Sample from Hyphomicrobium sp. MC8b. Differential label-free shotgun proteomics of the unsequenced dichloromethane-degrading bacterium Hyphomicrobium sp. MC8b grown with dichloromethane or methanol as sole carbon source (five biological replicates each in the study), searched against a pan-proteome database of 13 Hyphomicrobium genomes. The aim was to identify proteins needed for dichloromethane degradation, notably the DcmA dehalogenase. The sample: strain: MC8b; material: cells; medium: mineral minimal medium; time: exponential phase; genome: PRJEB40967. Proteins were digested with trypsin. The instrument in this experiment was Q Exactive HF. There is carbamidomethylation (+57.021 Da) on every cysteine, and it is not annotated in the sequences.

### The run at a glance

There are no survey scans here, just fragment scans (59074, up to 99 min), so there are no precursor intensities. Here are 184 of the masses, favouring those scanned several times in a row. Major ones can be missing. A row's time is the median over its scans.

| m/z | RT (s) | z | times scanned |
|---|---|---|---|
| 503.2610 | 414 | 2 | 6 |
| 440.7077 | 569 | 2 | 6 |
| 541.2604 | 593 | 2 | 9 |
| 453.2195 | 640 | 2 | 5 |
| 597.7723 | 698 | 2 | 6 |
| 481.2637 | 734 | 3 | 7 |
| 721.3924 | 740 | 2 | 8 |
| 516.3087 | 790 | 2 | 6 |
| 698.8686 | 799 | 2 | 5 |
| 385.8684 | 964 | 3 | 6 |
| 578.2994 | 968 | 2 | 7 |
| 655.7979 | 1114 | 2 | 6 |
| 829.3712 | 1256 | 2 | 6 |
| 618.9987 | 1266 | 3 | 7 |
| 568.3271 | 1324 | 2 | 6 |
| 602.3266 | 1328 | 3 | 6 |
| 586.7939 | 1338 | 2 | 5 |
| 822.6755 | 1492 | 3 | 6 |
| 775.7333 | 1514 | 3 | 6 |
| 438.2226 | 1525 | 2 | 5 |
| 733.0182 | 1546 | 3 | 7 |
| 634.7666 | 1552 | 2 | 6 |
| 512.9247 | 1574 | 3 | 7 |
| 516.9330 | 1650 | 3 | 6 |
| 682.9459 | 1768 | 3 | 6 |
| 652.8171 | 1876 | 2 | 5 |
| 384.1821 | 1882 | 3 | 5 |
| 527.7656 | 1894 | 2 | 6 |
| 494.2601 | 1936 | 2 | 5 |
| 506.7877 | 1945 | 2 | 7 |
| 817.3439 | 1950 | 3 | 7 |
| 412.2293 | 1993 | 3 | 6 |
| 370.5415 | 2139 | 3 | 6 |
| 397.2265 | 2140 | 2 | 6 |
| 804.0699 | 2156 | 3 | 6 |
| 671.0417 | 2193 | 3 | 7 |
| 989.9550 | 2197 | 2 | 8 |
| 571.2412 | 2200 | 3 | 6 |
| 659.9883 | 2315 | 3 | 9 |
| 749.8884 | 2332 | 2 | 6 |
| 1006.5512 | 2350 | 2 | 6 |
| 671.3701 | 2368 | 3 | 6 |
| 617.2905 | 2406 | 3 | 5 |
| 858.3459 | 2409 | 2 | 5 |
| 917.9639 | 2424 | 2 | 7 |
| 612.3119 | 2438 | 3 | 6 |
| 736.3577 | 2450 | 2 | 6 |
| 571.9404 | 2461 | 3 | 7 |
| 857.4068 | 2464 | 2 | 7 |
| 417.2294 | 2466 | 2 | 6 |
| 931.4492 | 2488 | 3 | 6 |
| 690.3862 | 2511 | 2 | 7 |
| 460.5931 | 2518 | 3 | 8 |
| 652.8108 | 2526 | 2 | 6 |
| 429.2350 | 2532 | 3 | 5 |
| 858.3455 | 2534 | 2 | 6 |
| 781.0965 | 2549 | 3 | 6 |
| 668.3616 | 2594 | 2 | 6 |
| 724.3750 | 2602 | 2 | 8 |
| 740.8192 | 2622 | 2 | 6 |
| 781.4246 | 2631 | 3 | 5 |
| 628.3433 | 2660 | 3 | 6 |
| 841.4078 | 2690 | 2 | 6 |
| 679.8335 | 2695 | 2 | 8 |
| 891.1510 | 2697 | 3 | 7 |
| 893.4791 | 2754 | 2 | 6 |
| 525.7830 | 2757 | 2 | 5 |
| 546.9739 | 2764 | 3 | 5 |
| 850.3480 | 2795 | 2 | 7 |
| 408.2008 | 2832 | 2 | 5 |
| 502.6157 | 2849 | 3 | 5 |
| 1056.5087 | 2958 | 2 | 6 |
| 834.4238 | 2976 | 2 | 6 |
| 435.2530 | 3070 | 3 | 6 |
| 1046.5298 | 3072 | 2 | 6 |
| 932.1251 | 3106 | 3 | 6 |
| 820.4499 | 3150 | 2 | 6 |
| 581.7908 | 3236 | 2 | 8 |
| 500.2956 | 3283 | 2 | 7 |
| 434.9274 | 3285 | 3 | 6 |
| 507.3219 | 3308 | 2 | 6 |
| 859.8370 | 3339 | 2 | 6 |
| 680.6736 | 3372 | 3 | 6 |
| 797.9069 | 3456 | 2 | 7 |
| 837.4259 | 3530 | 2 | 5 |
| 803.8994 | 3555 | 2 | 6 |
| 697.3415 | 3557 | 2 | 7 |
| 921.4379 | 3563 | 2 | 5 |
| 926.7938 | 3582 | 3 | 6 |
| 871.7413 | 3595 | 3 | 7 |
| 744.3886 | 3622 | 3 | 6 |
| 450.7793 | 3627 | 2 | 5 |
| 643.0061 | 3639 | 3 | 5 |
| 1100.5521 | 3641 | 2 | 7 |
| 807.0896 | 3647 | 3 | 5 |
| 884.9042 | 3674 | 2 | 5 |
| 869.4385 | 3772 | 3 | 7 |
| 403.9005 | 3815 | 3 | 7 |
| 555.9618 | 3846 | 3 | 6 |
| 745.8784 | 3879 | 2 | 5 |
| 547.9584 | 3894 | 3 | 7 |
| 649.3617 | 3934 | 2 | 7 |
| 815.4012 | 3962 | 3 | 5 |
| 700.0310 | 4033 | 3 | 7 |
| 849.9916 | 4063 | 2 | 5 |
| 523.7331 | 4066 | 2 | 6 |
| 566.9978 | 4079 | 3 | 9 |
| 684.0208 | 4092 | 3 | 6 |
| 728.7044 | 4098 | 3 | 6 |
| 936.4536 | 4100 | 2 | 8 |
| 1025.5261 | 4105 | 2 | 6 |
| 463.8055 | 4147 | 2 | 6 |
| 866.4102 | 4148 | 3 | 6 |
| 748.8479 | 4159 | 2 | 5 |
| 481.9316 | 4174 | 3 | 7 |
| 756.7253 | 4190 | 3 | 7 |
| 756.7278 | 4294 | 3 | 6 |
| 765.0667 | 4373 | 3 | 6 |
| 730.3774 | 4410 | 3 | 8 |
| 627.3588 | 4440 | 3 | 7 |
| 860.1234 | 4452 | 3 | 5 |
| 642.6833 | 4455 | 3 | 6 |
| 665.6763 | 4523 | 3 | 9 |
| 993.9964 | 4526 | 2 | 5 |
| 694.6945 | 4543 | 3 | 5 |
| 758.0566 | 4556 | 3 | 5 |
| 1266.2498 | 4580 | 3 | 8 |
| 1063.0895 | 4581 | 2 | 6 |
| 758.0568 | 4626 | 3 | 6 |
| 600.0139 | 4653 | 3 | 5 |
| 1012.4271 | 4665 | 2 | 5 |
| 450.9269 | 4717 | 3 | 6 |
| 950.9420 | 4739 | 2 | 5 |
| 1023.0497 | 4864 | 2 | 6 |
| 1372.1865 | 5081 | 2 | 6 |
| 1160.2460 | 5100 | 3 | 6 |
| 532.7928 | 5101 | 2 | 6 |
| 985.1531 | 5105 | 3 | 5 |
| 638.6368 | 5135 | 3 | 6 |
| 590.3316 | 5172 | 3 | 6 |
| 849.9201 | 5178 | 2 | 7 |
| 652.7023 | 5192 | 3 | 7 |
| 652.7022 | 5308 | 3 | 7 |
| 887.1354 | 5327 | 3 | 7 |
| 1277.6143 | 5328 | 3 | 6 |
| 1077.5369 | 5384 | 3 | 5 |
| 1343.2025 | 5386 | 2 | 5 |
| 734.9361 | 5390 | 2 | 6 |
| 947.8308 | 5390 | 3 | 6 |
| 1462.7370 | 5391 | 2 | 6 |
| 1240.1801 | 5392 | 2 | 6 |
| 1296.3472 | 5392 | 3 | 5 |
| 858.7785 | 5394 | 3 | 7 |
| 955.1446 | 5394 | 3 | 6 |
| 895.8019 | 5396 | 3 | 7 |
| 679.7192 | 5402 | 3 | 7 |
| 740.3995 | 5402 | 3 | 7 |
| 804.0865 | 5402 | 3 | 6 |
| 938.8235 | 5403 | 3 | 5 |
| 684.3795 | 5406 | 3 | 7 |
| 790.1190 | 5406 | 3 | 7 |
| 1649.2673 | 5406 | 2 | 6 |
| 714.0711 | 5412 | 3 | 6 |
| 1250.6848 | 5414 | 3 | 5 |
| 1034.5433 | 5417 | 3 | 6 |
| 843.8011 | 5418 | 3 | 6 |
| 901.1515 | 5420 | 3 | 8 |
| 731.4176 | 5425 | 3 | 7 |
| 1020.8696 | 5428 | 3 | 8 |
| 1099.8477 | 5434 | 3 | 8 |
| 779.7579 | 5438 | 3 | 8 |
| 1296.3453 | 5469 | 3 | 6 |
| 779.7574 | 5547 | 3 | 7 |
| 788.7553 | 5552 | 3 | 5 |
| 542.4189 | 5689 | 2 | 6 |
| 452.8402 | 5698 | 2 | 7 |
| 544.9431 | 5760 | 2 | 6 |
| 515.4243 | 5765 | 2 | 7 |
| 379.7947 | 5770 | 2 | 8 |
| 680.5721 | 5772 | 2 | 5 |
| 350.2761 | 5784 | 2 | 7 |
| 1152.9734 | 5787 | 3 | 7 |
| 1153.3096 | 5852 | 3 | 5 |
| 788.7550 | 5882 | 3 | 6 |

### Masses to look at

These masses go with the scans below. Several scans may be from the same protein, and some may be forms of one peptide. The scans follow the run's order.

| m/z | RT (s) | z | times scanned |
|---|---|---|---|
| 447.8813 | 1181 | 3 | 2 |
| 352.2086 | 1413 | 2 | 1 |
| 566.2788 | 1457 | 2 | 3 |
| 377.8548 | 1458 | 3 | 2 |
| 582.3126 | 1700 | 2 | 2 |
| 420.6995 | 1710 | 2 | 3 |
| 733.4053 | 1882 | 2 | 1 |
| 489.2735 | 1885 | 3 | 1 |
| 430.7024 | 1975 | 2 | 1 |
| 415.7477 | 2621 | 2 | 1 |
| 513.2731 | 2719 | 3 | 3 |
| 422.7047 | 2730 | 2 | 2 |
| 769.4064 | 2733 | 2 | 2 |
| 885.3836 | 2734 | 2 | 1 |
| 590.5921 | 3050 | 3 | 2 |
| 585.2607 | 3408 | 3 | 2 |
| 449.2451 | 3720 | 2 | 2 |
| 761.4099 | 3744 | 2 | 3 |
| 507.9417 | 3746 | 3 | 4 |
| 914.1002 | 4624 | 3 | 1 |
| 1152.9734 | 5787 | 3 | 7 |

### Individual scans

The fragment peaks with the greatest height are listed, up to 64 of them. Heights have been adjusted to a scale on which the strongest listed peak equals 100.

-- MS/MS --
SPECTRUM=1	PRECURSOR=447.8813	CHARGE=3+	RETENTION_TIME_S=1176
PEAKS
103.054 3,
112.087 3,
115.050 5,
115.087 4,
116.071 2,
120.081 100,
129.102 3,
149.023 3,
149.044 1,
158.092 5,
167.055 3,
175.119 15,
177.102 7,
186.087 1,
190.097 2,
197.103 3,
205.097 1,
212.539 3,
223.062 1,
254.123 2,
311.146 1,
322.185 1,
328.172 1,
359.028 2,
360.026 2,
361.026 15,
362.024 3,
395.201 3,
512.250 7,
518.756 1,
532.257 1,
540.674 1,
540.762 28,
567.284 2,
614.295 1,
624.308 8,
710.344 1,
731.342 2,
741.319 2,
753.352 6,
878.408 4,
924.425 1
Assignments:
m/z 175.119: y1 +R
m/z 322.185: y2 +F
m/z 567.284: y5 +GST
m/z 624.308: y6 +G
m/z 753.352: y7 +E
m/z 512.250: y10^2 +GGR
m/z 540.762: y11^2 +G
m/z 614.295: y12^2 +F
m/z 115.050: b2 +GG
m/z 158.092: y1-NH3
m/z 532.257: y11-NH3^2
m/z 177.102: GF-CO internal
m/z 205.097: GF internal
m/z 328.172: GGGR internal
m/z 112.087: Imm-R-NH3
m/z 120.081: Imm-F
First choice: GGFGGGREGGSTFR
Chance of being right: 0.90

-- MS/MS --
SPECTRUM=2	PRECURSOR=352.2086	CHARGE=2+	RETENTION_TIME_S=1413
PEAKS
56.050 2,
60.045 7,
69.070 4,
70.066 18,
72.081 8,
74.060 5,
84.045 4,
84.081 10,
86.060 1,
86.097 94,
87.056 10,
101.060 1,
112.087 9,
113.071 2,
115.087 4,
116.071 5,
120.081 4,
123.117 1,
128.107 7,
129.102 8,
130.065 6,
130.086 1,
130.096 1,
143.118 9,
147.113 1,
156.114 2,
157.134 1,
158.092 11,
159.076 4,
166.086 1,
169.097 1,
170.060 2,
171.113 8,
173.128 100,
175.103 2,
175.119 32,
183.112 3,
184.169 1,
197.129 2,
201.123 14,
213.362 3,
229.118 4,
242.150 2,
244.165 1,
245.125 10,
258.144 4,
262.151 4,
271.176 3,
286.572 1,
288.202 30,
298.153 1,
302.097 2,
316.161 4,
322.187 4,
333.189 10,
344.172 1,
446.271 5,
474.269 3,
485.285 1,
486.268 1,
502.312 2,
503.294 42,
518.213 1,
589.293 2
Assignments: no assignments
First choice: no confident match

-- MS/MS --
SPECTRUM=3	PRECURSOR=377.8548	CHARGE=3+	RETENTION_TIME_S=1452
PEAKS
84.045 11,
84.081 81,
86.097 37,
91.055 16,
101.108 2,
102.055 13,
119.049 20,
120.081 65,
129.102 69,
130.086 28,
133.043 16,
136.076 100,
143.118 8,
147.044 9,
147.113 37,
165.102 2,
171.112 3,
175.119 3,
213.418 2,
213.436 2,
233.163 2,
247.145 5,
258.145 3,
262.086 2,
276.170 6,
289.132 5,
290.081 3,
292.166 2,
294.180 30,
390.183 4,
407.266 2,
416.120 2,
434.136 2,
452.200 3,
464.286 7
Assignments:
m/z 147.113: y1 +K
m/z 294.180: y2 +F
m/z 407.266: y3 +L
m/z 464.286: y4 +G
m/z 292.166: b2 +YK
m/z 452.200: b3 +C
m/z 129.102: y1-H2O
m/z 130.086: y1-NH3
m/z 276.170: y2-H2O
m/z 143.118: GL-CO internal
m/z 171.112: GL internal
m/z 258.145: SGL internal
m/z 262.086: CE-CO internal
m/z 289.132: KC internal
m/z 290.081: CE internal
m/z 434.136: CESG internal
m/z 84.045: Imm-E-H2O
m/z 84.081: Imm-K-NH3
m/z 86.097: Imm-L/I
m/z 101.108: Imm-K
m/z 102.055: Imm-E
m/z 120.081: Imm-F
m/z 133.043: Imm-C(cam)
m/z 136.076: Imm-Y
First choice: YKCESGLFK
Chance of being right: 0.99
Source protein: Methylene-tetrahydromethanopterin dehydrogenase (SAMN04488557_3875, A0A1I7NW95, Hyphomicrobium facile)

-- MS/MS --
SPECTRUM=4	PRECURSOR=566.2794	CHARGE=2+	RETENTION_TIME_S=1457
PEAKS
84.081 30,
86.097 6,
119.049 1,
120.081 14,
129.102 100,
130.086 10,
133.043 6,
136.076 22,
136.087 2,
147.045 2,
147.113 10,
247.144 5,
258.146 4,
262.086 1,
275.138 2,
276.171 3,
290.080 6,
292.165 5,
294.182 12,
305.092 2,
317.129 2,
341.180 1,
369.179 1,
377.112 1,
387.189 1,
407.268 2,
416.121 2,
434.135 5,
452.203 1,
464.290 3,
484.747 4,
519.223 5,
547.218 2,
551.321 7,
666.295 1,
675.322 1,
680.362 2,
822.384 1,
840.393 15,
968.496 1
Same neutral mass as scan 3, at another charge and at about the same time. Shared peaks include scan 3's b2, b3, y1, y2, y3 and y4.
Assignments:
m/z 147.113: y1 +K
m/z 294.182: y2 +F
m/z 407.268: y3 +L
m/z 464.290: y4 +G
m/z 551.321: y5 +S
m/z 680.362: y6 +E
m/z 840.393: y7 +C
m/z 968.496: y8 +K
m/z 484.747: y8^2
m/z 292.165: b2 +YK
m/z 452.203: b3 +C
m/z 129.102: y1-H2O
m/z 130.086: y1-NH3
m/z 276.171: y2-H2O
m/z 822.384: y7-H2O
m/z 275.138: b2-NH3
m/z 258.146: SGL internal
m/z 377.112: CES internal
m/z 387.189: ESGL internal
m/z 434.135: CESG internal
m/z 84.081: Imm-K-NH3
m/z 86.097: Imm-L/I
m/z 120.081: Imm-F
m/z 133.043: Imm-C(cam)
m/z 136.076: Imm-Y
First choice: YKCESGLFK
Chance of being right: 0.99
Source protein: Methylene-tetrahydromethanopterin dehydrogenase (SAMN04488557_3875, A0A1I7NW95, Hyphomicrobium facile)

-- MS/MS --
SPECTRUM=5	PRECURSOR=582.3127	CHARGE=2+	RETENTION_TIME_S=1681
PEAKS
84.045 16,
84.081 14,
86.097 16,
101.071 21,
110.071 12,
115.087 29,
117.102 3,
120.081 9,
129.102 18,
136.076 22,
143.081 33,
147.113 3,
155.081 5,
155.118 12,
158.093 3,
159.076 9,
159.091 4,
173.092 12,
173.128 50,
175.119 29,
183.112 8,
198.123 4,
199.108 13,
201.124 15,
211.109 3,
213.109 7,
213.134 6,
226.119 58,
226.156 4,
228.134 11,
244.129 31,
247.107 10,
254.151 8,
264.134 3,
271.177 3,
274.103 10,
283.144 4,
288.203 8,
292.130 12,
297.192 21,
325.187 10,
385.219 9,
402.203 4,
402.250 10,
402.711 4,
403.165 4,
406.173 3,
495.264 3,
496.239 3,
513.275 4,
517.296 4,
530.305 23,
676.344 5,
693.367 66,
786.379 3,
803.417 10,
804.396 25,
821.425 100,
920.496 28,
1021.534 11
Assignments:
m/z 175.119: y1 +R
m/z 288.203: y2 +I
m/z 530.305: y4 +QN
m/z 693.367: y5 +Y
m/z 821.425: y6 +Q
m/z 920.496: y7 +V
m/z 1021.534: y8 +T
m/z 143.081: b2 +AA
m/z 244.129: b3 +T
m/z 158.093: y1-NH3
m/z 271.177: y2-NH3
m/z 385.219: y3-NH3
m/z 513.275: y4-NH3
m/z 676.344: y5-NH3
m/z 804.396: y6-NH3
m/z 226.119: b3-H2O
m/z 325.187: b4-H2O
m/z 115.087: a2
m/z 155.081: AT-H2O internal
m/z 173.092: AT internal
m/z 173.128: TV-CO internal
m/z 183.112: TV-H2O internal
m/z 201.124: TV internal
m/z 228.134: VQ internal
m/z 264.134: QY-CO internal
m/z 292.130: QY internal
m/z 406.173: YQN internal
m/z 84.045: Imm-Q-NH3
m/z 86.097: Imm-L/I
m/z 101.071: Imm-Q
m/z 136.076: Imm-Y
First choice: AATVQYQNIR
Chance of being right: 0.99
Source protein: a variant or close relative of Putative pyruvate, phosphate dikinase regulatory protein (SAMN04488557_3250, A0A1I7NSM1, Hyphomicrobium facile)

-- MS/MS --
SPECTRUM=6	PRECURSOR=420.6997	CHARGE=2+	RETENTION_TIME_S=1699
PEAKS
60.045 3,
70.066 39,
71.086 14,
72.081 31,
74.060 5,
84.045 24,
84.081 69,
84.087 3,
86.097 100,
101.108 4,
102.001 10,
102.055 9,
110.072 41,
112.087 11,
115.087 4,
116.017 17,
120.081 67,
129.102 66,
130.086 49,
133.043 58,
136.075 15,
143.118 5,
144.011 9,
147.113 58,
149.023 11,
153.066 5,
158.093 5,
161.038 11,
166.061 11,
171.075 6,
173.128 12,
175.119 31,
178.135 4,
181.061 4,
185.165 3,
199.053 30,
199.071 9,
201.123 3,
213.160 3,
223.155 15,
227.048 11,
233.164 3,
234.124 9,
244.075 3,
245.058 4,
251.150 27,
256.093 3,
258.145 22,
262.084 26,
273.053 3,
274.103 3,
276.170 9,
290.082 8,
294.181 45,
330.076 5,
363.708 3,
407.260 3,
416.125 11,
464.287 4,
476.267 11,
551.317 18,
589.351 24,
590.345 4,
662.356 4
Relative to scan 3, this peptide measures about 291.16 Da lighter. Recurring here: that scan's y1, y2, y3 and y4.
Assignments:
m/z 147.113: y1 +K
m/z 294.181: y2 +F
m/z 407.260: y3 +L
m/z 464.287: y4 +G
m/z 551.317: y5 +S
m/z 290.082: b2 +CE
m/z 129.102: y1-H2O
m/z 130.086: y1-NH3
m/z 276.170: y2-H2O
m/z 662.356: y6-H2O
m/z 416.125: b4-H2O
m/z 133.043: a1
m/z 262.084: a2
m/z 256.093: ESG-H2O internal
m/z 258.145: SGL internal
m/z 274.103: ESG internal
m/z 60.045: Imm-S
m/z 84.045: Imm-E-H2O
m/z 84.081: Imm-K-NH3
m/z 86.097: Imm-L/I
m/z 101.108: Imm-K
m/z 102.055: Imm-E
m/z 120.081: Imm-F
First choice: CESGLFK
Chance of being right: 0.99
Source protein: Methylene-tetrahydromethanopterin dehydrogenase (SAMN04488557_3875, A0A1I7NW95, Hyphomicrobium facile)

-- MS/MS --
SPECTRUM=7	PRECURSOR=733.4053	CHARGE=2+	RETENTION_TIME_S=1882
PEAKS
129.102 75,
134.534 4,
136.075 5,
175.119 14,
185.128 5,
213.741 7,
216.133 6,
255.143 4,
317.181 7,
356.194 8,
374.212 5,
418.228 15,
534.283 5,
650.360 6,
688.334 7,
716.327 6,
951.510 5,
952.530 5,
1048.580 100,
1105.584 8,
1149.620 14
Assignments:
m/z 175.119: y1 +R
m/z 374.212: y3 +AQ
m/z 650.360: y5 +YL
m/z 951.510: y8 +TSL
m/z 1048.580: y9 +P
m/z 1149.620: y10 +T
m/z 317.181: b3 +TSK
m/z 418.228: b4 +T
m/z 185.128: LA internal
m/z 216.133: SK internal
m/z 136.075: Imm-Y
First choice: TSKTPTSLYLAQR
Chance of being right: 0.99
Source protein: Putative pyruvate, phosphate dikinase regulatory protein (SAMN04488557_3250, A0A1I7NSM1, Hyphomicrobium facile)

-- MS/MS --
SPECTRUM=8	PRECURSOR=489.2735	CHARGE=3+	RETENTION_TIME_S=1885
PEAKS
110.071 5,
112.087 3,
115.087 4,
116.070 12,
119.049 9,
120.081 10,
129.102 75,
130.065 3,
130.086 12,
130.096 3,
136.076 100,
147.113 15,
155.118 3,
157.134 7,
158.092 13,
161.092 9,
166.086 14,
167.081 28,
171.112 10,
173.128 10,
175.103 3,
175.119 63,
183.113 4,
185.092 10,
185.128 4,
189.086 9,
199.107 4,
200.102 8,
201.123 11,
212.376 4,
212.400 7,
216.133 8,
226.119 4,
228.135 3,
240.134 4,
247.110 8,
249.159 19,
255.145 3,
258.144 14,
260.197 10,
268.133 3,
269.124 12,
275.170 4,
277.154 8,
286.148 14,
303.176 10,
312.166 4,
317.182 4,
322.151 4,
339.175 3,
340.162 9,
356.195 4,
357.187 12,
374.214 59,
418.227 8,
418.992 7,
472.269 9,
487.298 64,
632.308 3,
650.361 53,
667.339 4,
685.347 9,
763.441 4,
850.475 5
The same neutral mass as scan 7, at another charge and at about the same time. The peaks in common include that scan's b3, b4, y1, y3 and y5.
Assignments:
m/z 175.119: y1 +R
m/z 303.176: y2 +Q
m/z 374.214: y3 +A
m/z 487.298: y4 +L
m/z 650.361: y5 +Y
m/z 763.441: y6 +L
m/z 850.475: y7 +S
m/z 189.086: b2 +TS
m/z 317.182: b3 +K
m/z 418.227: b4 +T
m/z 258.144: b5^2 +P
m/z 158.092: y1-NH3
m/z 286.148: y2-NH3
m/z 357.187: y3-NH3
m/z 685.347: b7-H2O
m/z 161.092: a2
m/z 157.134: LA-CO internal
m/z 171.112: TP-CO internal
m/z 173.128: SL-CO internal
m/z 183.113: SL-H2O internal
m/z 185.128: LA internal
m/z 199.107: TP internal
m/z 200.102: AQ internal
m/z 201.123: SL internal
m/z 216.133: SK internal
m/z 249.159: LY-CO internal
m/z 277.154: LY internal
m/z 112.087: Imm-R-NH3
m/z 136.076: Imm-Y
First choice: TSKTPTSLYLAQR
Chance of being right: 0.99
Source protein: Putative pyruvate, phosphate dikinase regulatory protein (SAMN04488557_3250, A0A1I7NSM1, Hyphomicrobium facile)

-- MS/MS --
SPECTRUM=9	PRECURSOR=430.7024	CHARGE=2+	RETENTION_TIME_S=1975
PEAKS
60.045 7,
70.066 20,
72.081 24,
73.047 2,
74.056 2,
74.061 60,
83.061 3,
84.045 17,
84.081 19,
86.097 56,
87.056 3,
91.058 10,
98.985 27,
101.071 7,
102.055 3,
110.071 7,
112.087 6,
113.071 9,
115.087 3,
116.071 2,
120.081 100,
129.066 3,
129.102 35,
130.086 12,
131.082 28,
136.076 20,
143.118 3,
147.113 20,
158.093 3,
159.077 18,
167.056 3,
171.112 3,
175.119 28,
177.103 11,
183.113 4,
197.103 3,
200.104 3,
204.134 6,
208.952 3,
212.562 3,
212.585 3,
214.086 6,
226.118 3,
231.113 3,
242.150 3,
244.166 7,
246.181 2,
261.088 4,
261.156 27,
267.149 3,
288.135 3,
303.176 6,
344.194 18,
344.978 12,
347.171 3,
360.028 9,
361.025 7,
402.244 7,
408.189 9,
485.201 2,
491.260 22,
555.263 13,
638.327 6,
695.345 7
Assignments:
m/z 147.113: y1 +K
m/z 204.134: y2 +G
m/z 261.156: y3 +G
m/z 408.189: y4 +M[+15.9949]
m/z 555.263: y5 +F
m/z 159.077: b2 +TG
m/z 129.102: y1-H2O
m/z 130.086: y1-NH3
m/z 344.194: y4-CH4SO
m/z 491.260: y5-CH4SO
m/z 638.327: y6-CH4SO
m/z 288.135: b3-H2O
m/z 74.061: a1
m/z 131.082: a2
m/z 84.081: Imm-K-NH3
m/z 120.081: Imm-F
First choice: TGFFM[+15.9949]GGK
Chance of being right: 0.99
Source protein: Methylene-tetrahydromethanopterin dehydrogenase (SAMN04488557_3875, A0A1I7NW95, Hyphomicrobium facile)

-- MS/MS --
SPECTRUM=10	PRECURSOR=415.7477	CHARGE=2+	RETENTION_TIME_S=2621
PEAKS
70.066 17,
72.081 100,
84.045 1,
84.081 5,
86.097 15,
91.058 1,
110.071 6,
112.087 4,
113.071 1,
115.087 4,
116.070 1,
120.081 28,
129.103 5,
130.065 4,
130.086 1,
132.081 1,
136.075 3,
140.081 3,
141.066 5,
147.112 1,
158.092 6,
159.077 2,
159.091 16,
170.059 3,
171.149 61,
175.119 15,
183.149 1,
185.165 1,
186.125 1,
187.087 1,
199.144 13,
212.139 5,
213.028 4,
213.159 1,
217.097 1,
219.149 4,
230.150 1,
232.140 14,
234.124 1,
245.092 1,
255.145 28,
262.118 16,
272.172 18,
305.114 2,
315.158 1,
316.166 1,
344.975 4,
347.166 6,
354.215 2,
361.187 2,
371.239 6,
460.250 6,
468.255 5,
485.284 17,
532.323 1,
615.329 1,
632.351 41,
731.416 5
Assignments:
m/z 175.119: y1 +R
m/z 272.172: y2 +P
m/z 371.239: y3 +V
m/z 485.284: y4 +N
m/z 632.351: y5 +F
m/z 731.416: y6 +V
m/z 199.144: b2 +VV
m/z 460.250: b4 +FN
m/z 158.092: y1-NH3
m/z 255.145: y2-NH3
m/z 354.215: y3-NH3
m/z 468.255: y4-NH3
m/z 615.329: y5-NH3
m/z 171.149: a2
m/z 234.124: FN-CO internal
m/z 262.118: FN internal
m/z 361.187: VFN internal
m/z 70.066: Imm-P
m/z 72.081: Imm-V
m/z 112.087: Imm-R-NH3
m/z 120.081: Imm-F
First choice: VVFNVPR
Chance of being right: 0.99
Source protein: 4-hydroxy-3-methylbut-2-enyl diphosphate reductase (ispH, N0BAH3, Hyphomicrobium denitrificans)

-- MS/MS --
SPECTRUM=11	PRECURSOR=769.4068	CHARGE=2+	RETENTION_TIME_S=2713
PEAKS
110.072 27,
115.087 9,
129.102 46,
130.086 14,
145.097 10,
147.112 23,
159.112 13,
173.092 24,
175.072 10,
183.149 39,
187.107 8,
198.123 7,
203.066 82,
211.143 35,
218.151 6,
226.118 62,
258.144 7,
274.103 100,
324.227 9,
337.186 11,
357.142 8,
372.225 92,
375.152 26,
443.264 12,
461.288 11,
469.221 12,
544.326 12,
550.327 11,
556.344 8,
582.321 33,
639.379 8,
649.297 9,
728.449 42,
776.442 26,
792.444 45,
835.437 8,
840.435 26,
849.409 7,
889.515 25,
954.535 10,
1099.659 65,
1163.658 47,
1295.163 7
Assignments:
m/z 147.112: y1 +K
m/z 372.225: y3 +PQ
m/z 443.264: y4 +A
m/z 556.344: y5 +L
m/z 840.435: y7 +HM[+15.9949]
m/z 1163.658: y10 +PIL
m/z 203.066: b2 +SD
m/z 274.103: b3 +A
m/z 375.152: b4 +T
m/z 835.437: b8
m/z 129.102: y1-H2O
m/z 130.086: y1-NH3
m/z 258.144: y2-NH3
m/z 639.379: y6-CH4SO
m/z 776.442: y7-CH4SO
m/z 1099.659: y10-CH4SO
m/z 357.142: b4-H2O
m/z 175.072: a2
m/z 145.097: AT-CO internal
m/z 173.092: AT internal
m/z 183.149: PI-CO internal
m/z 198.123: PQ-CO internal
m/z 211.143: PI internal
m/z 226.118: PQ internal
m/z 324.227: PIL internal
m/z 461.288: PILH internal
m/z 469.221: HM[+15.9949]LA internal
m/z 110.072: Imm-H
First choice: SDATPILHM[+15.9949]LAPQK
Chance of being right: 0.99
Source protein: Methylene-tetrahydromethanopterin dehydrogenase (SAMN04488557_3875, A0A1I7NW95, Hyphomicrobium facile)

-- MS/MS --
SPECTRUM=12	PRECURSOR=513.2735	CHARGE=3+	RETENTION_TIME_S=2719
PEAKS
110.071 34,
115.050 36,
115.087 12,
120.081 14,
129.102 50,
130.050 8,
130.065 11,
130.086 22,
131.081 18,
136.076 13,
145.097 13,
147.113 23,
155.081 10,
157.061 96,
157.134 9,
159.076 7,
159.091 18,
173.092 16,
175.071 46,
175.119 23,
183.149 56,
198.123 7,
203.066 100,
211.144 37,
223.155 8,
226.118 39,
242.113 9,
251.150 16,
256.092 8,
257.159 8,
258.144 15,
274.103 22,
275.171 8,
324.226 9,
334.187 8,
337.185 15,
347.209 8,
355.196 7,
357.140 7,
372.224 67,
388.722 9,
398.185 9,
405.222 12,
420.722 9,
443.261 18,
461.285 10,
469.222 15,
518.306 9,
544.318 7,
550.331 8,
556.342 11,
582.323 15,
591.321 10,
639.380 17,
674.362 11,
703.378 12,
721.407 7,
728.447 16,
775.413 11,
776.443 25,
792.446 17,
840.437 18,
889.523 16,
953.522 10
Same neutral mass as scan 11, in a different charge state and at about the same time. Recurring here: that scan's b2, b3, y1, y3, y4, y5 and y7.
Assignments:
m/z 147.113: y1 +K
m/z 275.171: y2 +Q
m/z 372.224: y3 +P
m/z 443.261: y4 +A
m/z 556.342: y5 +L
m/z 703.378: y6 +M[+15.9949]
m/z 840.437: y7 +H
m/z 420.722: y7^2
m/z 953.522: y8 +L
m/z 203.066: b2 +SD
m/z 274.103: b3 +A
m/z 129.102: y1-H2O
m/z 130.086: y1-NH3
m/z 257.159: y2-H2O
m/z 258.144: y2-NH3
m/z 355.196: y3-NH3
m/z 639.380: y6-CH4SO
m/z 776.443: y7-CH4SO
m/z 388.722: y7-CH4SO^2
m/z 889.523: y8-CH4SO
m/z 256.092: b3-H2O
m/z 357.140: b4-H2O
m/z 175.071: a2
m/z 324.226: PIL internal
m/z 398.185: LHM[+15.9949] internal
m/z 461.285: PILH internal
m/z 469.222: HM[+15.9949]LA internal
m/z 721.407: PILHM[+15.9949]L internal
m/z 110.071: Imm-H
First choice: SDATPILHM[+15.9949]LAPQK
Chance of being right: 0.99
Source protein: Methylene-tetrahydromethanopterin dehydrogenase (SAMN04488557_3875, A0A1I7NW95, Hyphomicrobium facile)

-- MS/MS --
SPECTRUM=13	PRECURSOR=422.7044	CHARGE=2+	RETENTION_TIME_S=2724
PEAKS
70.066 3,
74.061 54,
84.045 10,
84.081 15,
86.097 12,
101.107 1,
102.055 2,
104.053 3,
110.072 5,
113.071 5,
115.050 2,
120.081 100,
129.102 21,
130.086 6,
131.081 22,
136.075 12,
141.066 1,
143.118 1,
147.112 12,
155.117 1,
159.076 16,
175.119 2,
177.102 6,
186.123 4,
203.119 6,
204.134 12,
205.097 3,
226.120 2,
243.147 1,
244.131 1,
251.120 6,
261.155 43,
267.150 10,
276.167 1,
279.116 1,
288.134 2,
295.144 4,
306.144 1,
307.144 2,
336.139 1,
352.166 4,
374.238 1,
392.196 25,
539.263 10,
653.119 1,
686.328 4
Compared with scan 9, this peptide measures about 16.00 Da lighter. The peaks in common include scan 9's b2, y1, y2 and y3. Shifted by that mass: scan 9's y4 to 392.196, y5 to 539.263.
Assignments:
m/z 147.112: y1 +K
m/z 204.134: y2 +G
m/z 261.155: y3 +G
m/z 392.196: y4 +M
m/z 539.263: y5 +F
m/z 686.328: y6 +F
m/z 159.076: b2 +TG
m/z 306.144: b3 +F
m/z 129.102: y1-H2O
m/z 130.086: y1-NH3
m/z 186.123: y2-H2O
m/z 243.147: y3-H2O
m/z 244.131: y3-NH3
m/z 141.066: b2-H2O
m/z 288.134: b3-H2O
m/z 74.061: a1
m/z 131.081: a2
m/z 115.050: GG internal
m/z 177.102: GF-CO internal
m/z 205.097: GF internal
m/z 251.120: FM-CO internal
m/z 267.150: FF-CO internal
m/z 279.116: FM internal
m/z 295.144: FF internal
m/z 336.139: FMG internal
m/z 352.166: GFF internal
m/z 84.081: Imm-K-NH3
m/z 101.107: Imm-K
m/z 104.053: Imm-M
m/z 120.081: Imm-F
First choice: TGFFMGGK
Chance of being right: 0.99
Source protein: Methylene-tetrahydromethanopterin dehydrogenase (SAMN04488557_3875, A0A1I7NW95, Hyphomicrobium facile)

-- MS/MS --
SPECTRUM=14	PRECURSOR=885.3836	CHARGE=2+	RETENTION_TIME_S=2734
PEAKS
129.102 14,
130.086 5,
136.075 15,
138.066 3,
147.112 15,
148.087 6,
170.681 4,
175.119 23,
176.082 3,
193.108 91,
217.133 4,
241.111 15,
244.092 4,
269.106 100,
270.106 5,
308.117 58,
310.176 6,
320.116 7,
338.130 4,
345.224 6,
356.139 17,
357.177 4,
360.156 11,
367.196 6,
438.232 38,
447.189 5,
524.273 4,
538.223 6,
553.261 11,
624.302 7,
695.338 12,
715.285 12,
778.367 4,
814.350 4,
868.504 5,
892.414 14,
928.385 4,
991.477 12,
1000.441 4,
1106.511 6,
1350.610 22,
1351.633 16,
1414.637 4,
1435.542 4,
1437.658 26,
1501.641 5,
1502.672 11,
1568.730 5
Assignments:
m/z 147.112: y1 +K
m/z 310.176: y2 +Y
m/z 367.196: y3 +G
m/z 438.232: y4 +A
m/z 553.261: y5 +D
m/z 624.302: y6 +A
m/z 695.338: y7 +A
m/z 1414.637: y13
m/z 1501.641: y14 +S
m/z 269.106: b2 +HM
m/z 356.139: b3 +S
m/z 715.285: b6 +PFD
m/z 814.350: b7 +V
m/z 928.385: b8 +N
m/z 538.223: b9^2 +M[+15.9949]
m/z 129.102: y1-H2O
m/z 130.086: y1-NH3
m/z 778.367: y8-CH4SO
m/z 892.414: y9-CH4SO
m/z 991.477: y10-CH4SO
m/z 1106.511: y11-CH4SO
m/z 1437.658: y14-CH4SO
m/z 338.130: b3-H2O
m/z 241.111: a2
m/z 244.092: DAG internal
m/z 360.156: PFD internal
m/z 447.189: SPFD internal
m/z 136.075: Imm-Y
First choice: HMSPFDVNM[+15.9949]AADAGYK
Chance of being right: 0.99
Source protein: Methylene-tetrahydromethanopterin dehydrogenase (SAMN04488557_3875, A0A1I7NW95, Hyphomicrobium facile)

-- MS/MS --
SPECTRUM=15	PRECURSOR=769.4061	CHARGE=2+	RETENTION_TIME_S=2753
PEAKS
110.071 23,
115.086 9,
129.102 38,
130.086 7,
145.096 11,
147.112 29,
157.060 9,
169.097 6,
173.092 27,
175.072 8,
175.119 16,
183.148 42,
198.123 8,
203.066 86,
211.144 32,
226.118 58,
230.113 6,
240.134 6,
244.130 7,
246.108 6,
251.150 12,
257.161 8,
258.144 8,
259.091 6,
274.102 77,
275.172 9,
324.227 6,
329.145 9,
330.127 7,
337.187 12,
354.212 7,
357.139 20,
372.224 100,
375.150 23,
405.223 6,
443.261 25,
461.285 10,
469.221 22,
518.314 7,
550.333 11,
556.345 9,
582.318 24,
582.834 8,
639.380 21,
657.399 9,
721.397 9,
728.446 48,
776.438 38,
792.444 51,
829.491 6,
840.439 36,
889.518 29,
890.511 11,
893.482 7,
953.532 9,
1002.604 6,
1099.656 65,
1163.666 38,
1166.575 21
Same neutral mass as scan 12, at another charge. The peaks in common include that scan's b3, y1, y2, y3, y4, y5, y7 and y8.
Assignments:
m/z 147.112: y1 +K
m/z 275.172: y2 +Q
m/z 372.224: y3 +P
m/z 443.261: y4 +A
m/z 556.345: y5 +L
m/z 840.439: y7 +HM[+15.9949]
m/z 953.532: y8 +L
m/z 1163.666: y10 +PI
m/z 203.066: b2 +SD
m/z 274.102: b3 +A
m/z 375.150: b4 +T
m/z 1166.575: b11
m/z 129.102: y1-H2O
m/z 130.086: y1-NH3
m/z 257.161: y2-H2O
m/z 258.144: y2-NH3
m/z 354.212: y3-H2O
m/z 639.380: y6-CH4SO
m/z 776.438: y7-CH4SO
m/z 889.518: y8-CH4SO
m/z 1002.604: y9-CH4SO
m/z 1099.656: y10-CH4SO
m/z 357.139: b4-H2O
m/z 175.072: a2
m/z 246.108: a3
m/z 145.096: AT-CO internal
m/z 169.097: AP internal
m/z 173.092: AT internal
m/z 183.148: PI-CO internal
m/z 198.123: PQ-CO internal
m/z 211.144: PI internal
m/z 226.118: PQ internal
m/z 251.150: LH internal
m/z 324.227: PIL internal
m/z 461.285: PILH internal
m/z 469.221: HM[+15.9949]LA internal
m/z 110.071: Imm-H
First choice: SDATPILHM[+15.9949]LAPQK
Chance of being right: 0.99
Source protein: Methylene-tetrahydromethanopterin dehydrogenase (SAMN04488557_3875, A0A1I7NW95, Hyphomicrobium facile)

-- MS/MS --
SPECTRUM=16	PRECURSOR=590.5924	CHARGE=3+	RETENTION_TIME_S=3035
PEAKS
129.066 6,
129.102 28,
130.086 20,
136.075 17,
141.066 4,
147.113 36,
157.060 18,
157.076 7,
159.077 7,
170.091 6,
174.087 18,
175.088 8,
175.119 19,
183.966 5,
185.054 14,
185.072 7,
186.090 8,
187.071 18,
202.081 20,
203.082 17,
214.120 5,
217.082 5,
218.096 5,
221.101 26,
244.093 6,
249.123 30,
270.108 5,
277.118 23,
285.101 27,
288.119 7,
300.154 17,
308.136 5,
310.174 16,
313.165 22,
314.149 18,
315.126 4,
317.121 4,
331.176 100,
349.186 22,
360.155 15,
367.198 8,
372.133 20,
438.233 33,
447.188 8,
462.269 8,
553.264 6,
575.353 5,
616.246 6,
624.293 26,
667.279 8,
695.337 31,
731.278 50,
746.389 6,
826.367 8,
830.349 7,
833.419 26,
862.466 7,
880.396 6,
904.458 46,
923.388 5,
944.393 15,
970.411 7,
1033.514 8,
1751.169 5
Same neutral mass as scan 14, in a different charge state, but 5 min later. A modification may sit on another residue here, which would move the fragments between the two sites. The peaks in common include scan 14's y1, y2, y3, y4, y5, y6 and y7.
Assignments:
m/z 147.113: y1 +K
m/z 310.174: y2 +Y
m/z 367.198: y3 +G
m/z 438.233: y4 +A
m/z 553.264: y5 +D
m/z 624.293: y6 +A
m/z 695.337: y7 +A
m/z 826.367: y8 +M
m/z 285.101: b2 +HM[+15.9949]
m/z 372.133: b3 +S
m/z 616.246: b5 +PF
m/z 731.278: b6 +D
m/z 830.349: b7 +V
m/z 944.393: b8 +N
m/z 129.102: y1-H2O
m/z 130.086: y1-NH3
m/z 349.186: y3-H2O
m/z 923.388: y9-NH3
m/z 221.101: b2-CH4SO
m/z 308.136: b3-CH4SO
m/z 667.279: b6-CH4SO
m/z 880.396: b8-CH4SO
m/z 244.093: DAG internal
m/z 360.155: PFD internal
m/z 447.188: SPFD internal
m/z 136.075: Imm-Y
First choice: HM[+15.9949]SPFDVNMAADAGYK
Chance of being right: 0.99
Source protein: Methylene-tetrahydromethanopterin dehydrogenase (SAMN04488557_3875, A0A1I7NW95, Hyphomicrobium facile)

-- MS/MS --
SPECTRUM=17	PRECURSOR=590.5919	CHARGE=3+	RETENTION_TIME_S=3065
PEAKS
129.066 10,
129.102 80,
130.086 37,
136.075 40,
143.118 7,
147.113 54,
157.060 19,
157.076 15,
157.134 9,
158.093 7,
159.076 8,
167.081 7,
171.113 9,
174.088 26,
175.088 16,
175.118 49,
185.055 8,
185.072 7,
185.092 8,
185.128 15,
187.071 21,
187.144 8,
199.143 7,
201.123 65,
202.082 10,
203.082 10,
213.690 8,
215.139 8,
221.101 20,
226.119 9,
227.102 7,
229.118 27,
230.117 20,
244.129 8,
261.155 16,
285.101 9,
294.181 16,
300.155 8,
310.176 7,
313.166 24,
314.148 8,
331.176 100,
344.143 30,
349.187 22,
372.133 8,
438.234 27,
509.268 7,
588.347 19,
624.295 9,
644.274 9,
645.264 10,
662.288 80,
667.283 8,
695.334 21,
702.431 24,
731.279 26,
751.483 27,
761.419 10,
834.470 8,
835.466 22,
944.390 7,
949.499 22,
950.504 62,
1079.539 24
Same neutral mass as scan 14, in a different charge state, but 6 min later. A modification may sit on another residue here, which would move the fragments between the two sites. The peaks in common include scan 14's y1, y2, y4, y6 and y7.
Assignments:
m/z 147.113: y1 +K
m/z 310.176: y2 +Y
m/z 438.234: y4 +AG
m/z 624.295: y6 +AD
m/z 695.334: y7 +A
m/z 285.101: b2 +HM[+15.9949]
m/z 372.133: b3 +S
m/z 731.279: b6 +PFD
m/z 944.390: b8 +VN
m/z 129.102: y1-H2O
m/z 130.086: y1-NH3
m/z 349.187: y3-H2O
m/z 221.101: b2-CH4SO
m/z 667.283: b6-CH4SO
m/z 136.075: Imm-Y
First choice: HM[+15.9949]SPFDVNMAADAGYK
Chance of being right: 0.98
Source protein: Methylene-tetrahydromethanopterin dehydrogenase (SAMN04488557_3875, A0A1I7NW95, Hyphomicrobium facile)

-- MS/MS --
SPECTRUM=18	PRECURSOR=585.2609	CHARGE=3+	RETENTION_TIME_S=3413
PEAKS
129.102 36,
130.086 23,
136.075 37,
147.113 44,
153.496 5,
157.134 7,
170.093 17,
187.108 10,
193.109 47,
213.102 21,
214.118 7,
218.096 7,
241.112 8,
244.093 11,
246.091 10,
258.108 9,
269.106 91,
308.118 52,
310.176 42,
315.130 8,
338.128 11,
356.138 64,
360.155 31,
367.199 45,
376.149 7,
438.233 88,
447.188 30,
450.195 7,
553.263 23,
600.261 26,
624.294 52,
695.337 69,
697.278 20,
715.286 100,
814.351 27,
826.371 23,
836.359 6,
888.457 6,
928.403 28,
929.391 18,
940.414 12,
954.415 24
Relative to scan 14, this peptide measures about 15.99 Da lighter. The peaks in common include that scan's b8, y1, y2, y3, y4, y5, y6 and y7.
Assignments:
m/z 147.113: y1 +K
m/z 310.176: y2 +Y
m/z 367.199: y3 +G
m/z 438.233: y4 +A
m/z 553.263: y5 +D
m/z 624.294: y6 +A
m/z 695.337: y7 +A
m/z 826.371: y8 +M
m/z 940.414: y9 +N
m/z 269.106: b2 +HM
m/z 356.138: b3 +S
m/z 600.261: b5 +PF
m/z 715.286: b6 +D
m/z 814.351: b7 +V
m/z 928.403: b8 +N
m/z 129.102: y1-H2O
m/z 130.086: y1-NH3
m/z 338.128: b3-H2O
m/z 218.096: b4-H2O^2
m/z 697.278: b6-H2O
m/z 241.112: a2
m/z 214.118: VN internal
m/z 244.093: DAG internal
m/z 246.091: NM internal
m/z 258.108: AAD internal
m/z 315.130: ADAG internal
m/z 360.155: PFD internal
m/z 447.188: SPFD internal
m/z 136.075: Imm-Y
First choice: HMSPFDVNMAADAGYK
Chance of being right: 0.99
Source protein: Methylene-tetrahydromethanopterin dehydrogenase (SAMN04488557_3875, A0A1I7NW95, Hyphomicrobium facile)

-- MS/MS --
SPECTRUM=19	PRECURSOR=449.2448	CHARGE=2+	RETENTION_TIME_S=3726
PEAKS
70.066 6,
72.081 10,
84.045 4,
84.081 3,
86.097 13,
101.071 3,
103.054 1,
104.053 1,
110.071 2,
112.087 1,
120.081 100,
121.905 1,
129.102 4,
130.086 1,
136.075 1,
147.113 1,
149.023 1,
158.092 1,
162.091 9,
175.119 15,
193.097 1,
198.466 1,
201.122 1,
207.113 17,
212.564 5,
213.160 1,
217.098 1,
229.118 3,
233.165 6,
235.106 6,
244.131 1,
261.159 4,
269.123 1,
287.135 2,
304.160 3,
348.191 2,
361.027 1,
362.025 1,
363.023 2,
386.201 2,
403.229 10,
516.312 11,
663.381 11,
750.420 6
Assignments:
m/z 175.119: y1 +R
m/z 304.160: y2 +E
m/z 403.229: y3 +V
m/z 516.312: y4 +L
m/z 663.381: y5 +F
m/z 750.420: y6 +S
m/z 235.106: b2 +FS
m/z 158.092: y1-NH3
m/z 287.135: y2-NH3
m/z 386.201: y3-NH3
m/z 217.098: b2-H2O
m/z 207.113: a2
m/z 201.122: VE-CO internal
m/z 213.160: LV internal
m/z 229.118: VE internal
m/z 233.165: FL-CO internal
m/z 261.159: FL internal
m/z 348.191: SFL internal
m/z 72.081: Imm-V
m/z 84.045: Imm-E-H2O
m/z 86.097: Imm-L/I
m/z 112.087: Imm-R-NH3
m/z 120.081: Imm-F
First choice: FSFLVER
Chance of being right: 0.99
Source protein: 4-hydroxy-3-methylbut-2-enyl diphosphate reductase (ispH, N0BAH3, Hyphomicrobium denitrificans)

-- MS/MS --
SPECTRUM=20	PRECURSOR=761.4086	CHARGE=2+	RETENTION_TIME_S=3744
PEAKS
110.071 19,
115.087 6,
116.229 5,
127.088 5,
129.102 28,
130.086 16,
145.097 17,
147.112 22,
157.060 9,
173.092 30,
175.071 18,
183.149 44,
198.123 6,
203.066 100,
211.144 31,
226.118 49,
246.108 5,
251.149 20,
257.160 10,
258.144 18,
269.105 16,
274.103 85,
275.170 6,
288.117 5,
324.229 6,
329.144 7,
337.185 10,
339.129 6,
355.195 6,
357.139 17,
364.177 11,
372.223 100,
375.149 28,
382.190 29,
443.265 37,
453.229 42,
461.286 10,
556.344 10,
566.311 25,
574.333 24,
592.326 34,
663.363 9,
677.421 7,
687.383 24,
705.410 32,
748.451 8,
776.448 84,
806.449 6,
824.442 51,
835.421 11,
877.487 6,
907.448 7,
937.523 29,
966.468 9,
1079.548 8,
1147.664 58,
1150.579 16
Against scan 15, this peptide measures about 16.00 Da lighter. Recurring here: that scan's b2, b3, b4, y1, y2, y3, y4 and y5. Moved by the same mass: that scan's b11 to 1150.579, y7 to 824.442, y8 to 937.523, y10 to 1147.664.
Assignments:
m/z 147.112: y1 +K
m/z 275.170: y2 +Q
m/z 372.223: y3 +P
m/z 443.265: y4 +A
m/z 556.344: y5 +L
m/z 687.383: y6 +M
m/z 824.442: y7 +H
m/z 937.523: y8 +L
m/z 1147.664: y10 +PI
m/z 574.333: y10^2
m/z 203.066: b2 +SD
m/z 274.103: b3 +A
m/z 375.149: b4 +T
m/z 835.421: b8
m/z 966.468: b9 +M
m/z 1079.548: b10 +L
m/z 1150.579: b11 +A
m/z 129.102: y1-H2O
m/z 130.086: y1-NH3
m/z 257.160: y2-H2O
m/z 258.144: y2-NH3
m/z 355.195: y3-NH3
m/z 357.139: b4-H2O
m/z 175.071: a2
m/z 246.108: a3
m/z 145.097: AT-CO internal
m/z 173.092: AT internal
m/z 183.149: PI-CO internal
m/z 198.123: PQ-CO internal
m/z 211.144: PI internal
m/z 226.118: PQ internal
m/z 251.149: LH internal
m/z 269.105: HM internal
m/z 288.117: DAT internal
m/z 324.229: PIL internal
m/z 382.190: LHM internal
m/z 453.229: HMLA internal
m/z 461.286: PILH internal
m/z 592.326: PILHM internal
m/z 705.410: PILHML internal
m/z 110.071: Imm-H
First choice: SDATPILHMLAPQK
Chance of being right: 0.99
Source protein: Methylene-tetrahydromethanopterin dehydrogenase (SAMN04488557_3875, A0A1I7NW95, Hyphomicrobium facile)

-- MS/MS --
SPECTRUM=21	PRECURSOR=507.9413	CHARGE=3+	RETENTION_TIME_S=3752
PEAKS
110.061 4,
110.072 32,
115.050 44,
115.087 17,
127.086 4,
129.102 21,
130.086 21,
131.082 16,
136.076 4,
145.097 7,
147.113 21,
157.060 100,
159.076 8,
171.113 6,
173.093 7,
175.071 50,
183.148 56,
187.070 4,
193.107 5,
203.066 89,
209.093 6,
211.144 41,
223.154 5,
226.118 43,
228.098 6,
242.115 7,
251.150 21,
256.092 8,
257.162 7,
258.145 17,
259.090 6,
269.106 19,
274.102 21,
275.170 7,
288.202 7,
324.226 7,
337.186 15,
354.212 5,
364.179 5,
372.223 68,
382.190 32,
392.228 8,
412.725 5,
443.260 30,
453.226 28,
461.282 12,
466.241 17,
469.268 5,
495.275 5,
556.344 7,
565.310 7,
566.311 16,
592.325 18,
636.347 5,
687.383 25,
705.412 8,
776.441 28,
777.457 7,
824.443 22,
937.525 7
Same neutral mass as scan 20, at another charge and at about the same time. The peaks in common include that scan's y1, y2, y3, y4, y5, y6, y7 and y8.
Assignments:
m/z 147.113: y1 +K
m/z 275.170: y2 +Q
m/z 372.223: y3 +P
m/z 443.260: y4 +A
m/z 556.344: y5 +L
m/z 687.383: y6 +M
m/z 824.443: y7 +H
m/z 412.725: y7^2
m/z 937.525: y8 +L
m/z 469.268: y8^2
m/z 203.066: b2 +SD
m/z 274.102: b3 +A
m/z 129.102: y1-H2O
m/z 130.086: y1-NH3
m/z 257.162: y2-H2O
m/z 258.145: y2-NH3
m/z 354.212: y3-H2O
m/z 256.092: b3-H2O
m/z 175.071: a2
m/z 324.226: PIL internal
m/z 382.190: LHM internal
m/z 453.226: HMLA internal
m/z 495.275: ILHM internal
m/z 592.325: PILHM internal
m/z 705.412: PILHML internal
m/z 110.072: Imm-H
First choice: SDATPILHMLAPQK
Chance of being right: 0.99
Source protein: Methylene-tetrahydromethanopterin dehydrogenase (SAMN04488557_3875, A0A1I7NW95, Hyphomicrobium facile)

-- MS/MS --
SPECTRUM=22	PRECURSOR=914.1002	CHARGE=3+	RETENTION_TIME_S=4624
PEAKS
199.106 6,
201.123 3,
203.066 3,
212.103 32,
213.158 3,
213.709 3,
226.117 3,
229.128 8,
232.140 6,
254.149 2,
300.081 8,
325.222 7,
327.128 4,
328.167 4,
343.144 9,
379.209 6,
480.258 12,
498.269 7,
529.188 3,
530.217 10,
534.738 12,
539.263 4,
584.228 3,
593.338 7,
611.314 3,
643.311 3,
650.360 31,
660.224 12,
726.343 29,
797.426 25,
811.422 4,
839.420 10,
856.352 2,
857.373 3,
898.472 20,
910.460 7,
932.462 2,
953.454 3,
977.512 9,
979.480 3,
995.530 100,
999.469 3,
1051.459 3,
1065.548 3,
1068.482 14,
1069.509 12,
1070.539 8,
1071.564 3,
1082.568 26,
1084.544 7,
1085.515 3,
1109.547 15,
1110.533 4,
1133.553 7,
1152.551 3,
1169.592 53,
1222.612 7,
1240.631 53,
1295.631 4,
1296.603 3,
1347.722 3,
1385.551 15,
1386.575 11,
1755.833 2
Assignments: no assignments
First choice: unassigned

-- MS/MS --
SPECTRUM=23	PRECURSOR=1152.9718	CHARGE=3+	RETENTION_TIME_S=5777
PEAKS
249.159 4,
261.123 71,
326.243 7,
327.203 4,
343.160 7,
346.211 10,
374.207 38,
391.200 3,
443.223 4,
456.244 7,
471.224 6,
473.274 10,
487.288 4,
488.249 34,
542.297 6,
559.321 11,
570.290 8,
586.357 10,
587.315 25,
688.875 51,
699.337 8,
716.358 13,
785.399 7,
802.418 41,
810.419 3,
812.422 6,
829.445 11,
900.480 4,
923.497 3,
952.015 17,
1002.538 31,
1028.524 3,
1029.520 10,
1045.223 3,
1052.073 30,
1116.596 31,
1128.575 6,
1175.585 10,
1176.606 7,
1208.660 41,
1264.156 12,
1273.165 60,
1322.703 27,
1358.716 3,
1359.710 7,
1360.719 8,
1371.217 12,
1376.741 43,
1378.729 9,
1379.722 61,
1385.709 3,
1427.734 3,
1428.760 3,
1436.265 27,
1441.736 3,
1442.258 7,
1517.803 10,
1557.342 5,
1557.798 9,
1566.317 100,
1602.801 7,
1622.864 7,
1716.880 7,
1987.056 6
Assignments: no assignments
First choice: unassigned

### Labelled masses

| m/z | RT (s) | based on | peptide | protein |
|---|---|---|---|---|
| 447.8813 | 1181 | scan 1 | GGFGGGREGGSTFR | - |
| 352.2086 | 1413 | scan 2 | unknown | - |
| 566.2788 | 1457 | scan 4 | YKCESGLFK | Methylene-tetrahydromethanopterin dehydrogenase (A0A1I7NW95) |
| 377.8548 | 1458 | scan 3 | YKCESGLFK | Methylene-tetrahydromethanopterin dehydrogenase (A0A1I7NW95) |
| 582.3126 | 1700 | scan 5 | AATVQYQNIR | a variant or close relative of Putative pyruvate, phosphate dikinase regulatory protein (A0A1I7NSM1) |
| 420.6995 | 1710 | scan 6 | CESGLFK | Methylene-tetrahydromethanopterin dehydrogenase (A0A1I7NW95) |
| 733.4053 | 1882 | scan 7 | TSKTPTSLYLAQR | Putative pyruvate, phosphate dikinase regulatory protein (A0A1I7NSM1) |
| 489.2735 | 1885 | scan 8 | TSKTPTSLYLAQR | Putative pyruvate, phosphate dikinase regulatory protein (A0A1I7NSM1) |
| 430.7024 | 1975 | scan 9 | TGFFM[+15.9949]GGK | Methylene-tetrahydromethanopterin dehydrogenase (A0A1I7NW95) |
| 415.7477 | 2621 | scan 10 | VVFNVPR | ispH |
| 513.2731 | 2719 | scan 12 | SDATPILHM[+15.9949]LAPQK | Methylene-tetrahydromethanopterin dehydrogenase (A0A1I7NW95) |
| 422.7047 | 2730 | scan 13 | TGFFMGGK | Methylene-tetrahydromethanopterin dehydrogenase (A0A1I7NW95) |
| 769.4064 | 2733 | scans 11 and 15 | SDATPILHM[+15.9949]LAPQK | Methylene-tetrahydromethanopterin dehydrogenase (A0A1I7NW95) |
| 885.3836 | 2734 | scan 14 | HMSPFDVNM[+15.9949]AADAGYK | Methylene-tetrahydromethanopterin dehydrogenase (A0A1I7NW95) |
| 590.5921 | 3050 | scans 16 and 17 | HM[+15.9949]SPFDVNMAADAGYK | Methylene-tetrahydromethanopterin dehydrogenase (A0A1I7NW95) |
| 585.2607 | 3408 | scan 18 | HMSPFDVNMAADAGYK | Methylene-tetrahydromethanopterin dehydrogenase (A0A1I7NW95) |
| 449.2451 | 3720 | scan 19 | FSFLVER | ispH |
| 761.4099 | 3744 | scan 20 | SDATPILHMLAPQK | Methylene-tetrahydromethanopterin dehydrogenase (A0A1I7NW95) |
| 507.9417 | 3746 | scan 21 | SDATPILHMLAPQK | Methylene-tetrahydromethanopterin dehydrogenase (A0A1I7NW95) |
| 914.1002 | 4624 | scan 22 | unknown | - |
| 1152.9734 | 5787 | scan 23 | unknown | - |

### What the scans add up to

- Scans 3, 4, 6, 9, 11, 12, 13, 14, 15, 16, 17, 18, 20 and 21: 5 peptides of Methylene-tetrahydromethanopterin dehydrogenase (SAMN04488557_3875, A0A1I7NW95, Hyphomicrobium facile). These scans cover residues 2-31, 63-70 and 266-274 of its 301 residues.
- Scans 5, 7 and 8: 2 peptides of Putative pyruvate, phosphate dikinase regulatory protein (SAMN04488557_3250, A0A1I7NSM1, Hyphomicrobium facile) or of its close relatives.
- Scans 10 and 19: 2 peptides of 4-hydroxy-3-methylbut-2-enyl diphosphate reductase (ispH, N0BAH3, Hyphomicrobium denitrificans). These scans cover residues 248-254 and 307-313 of its 325 residues.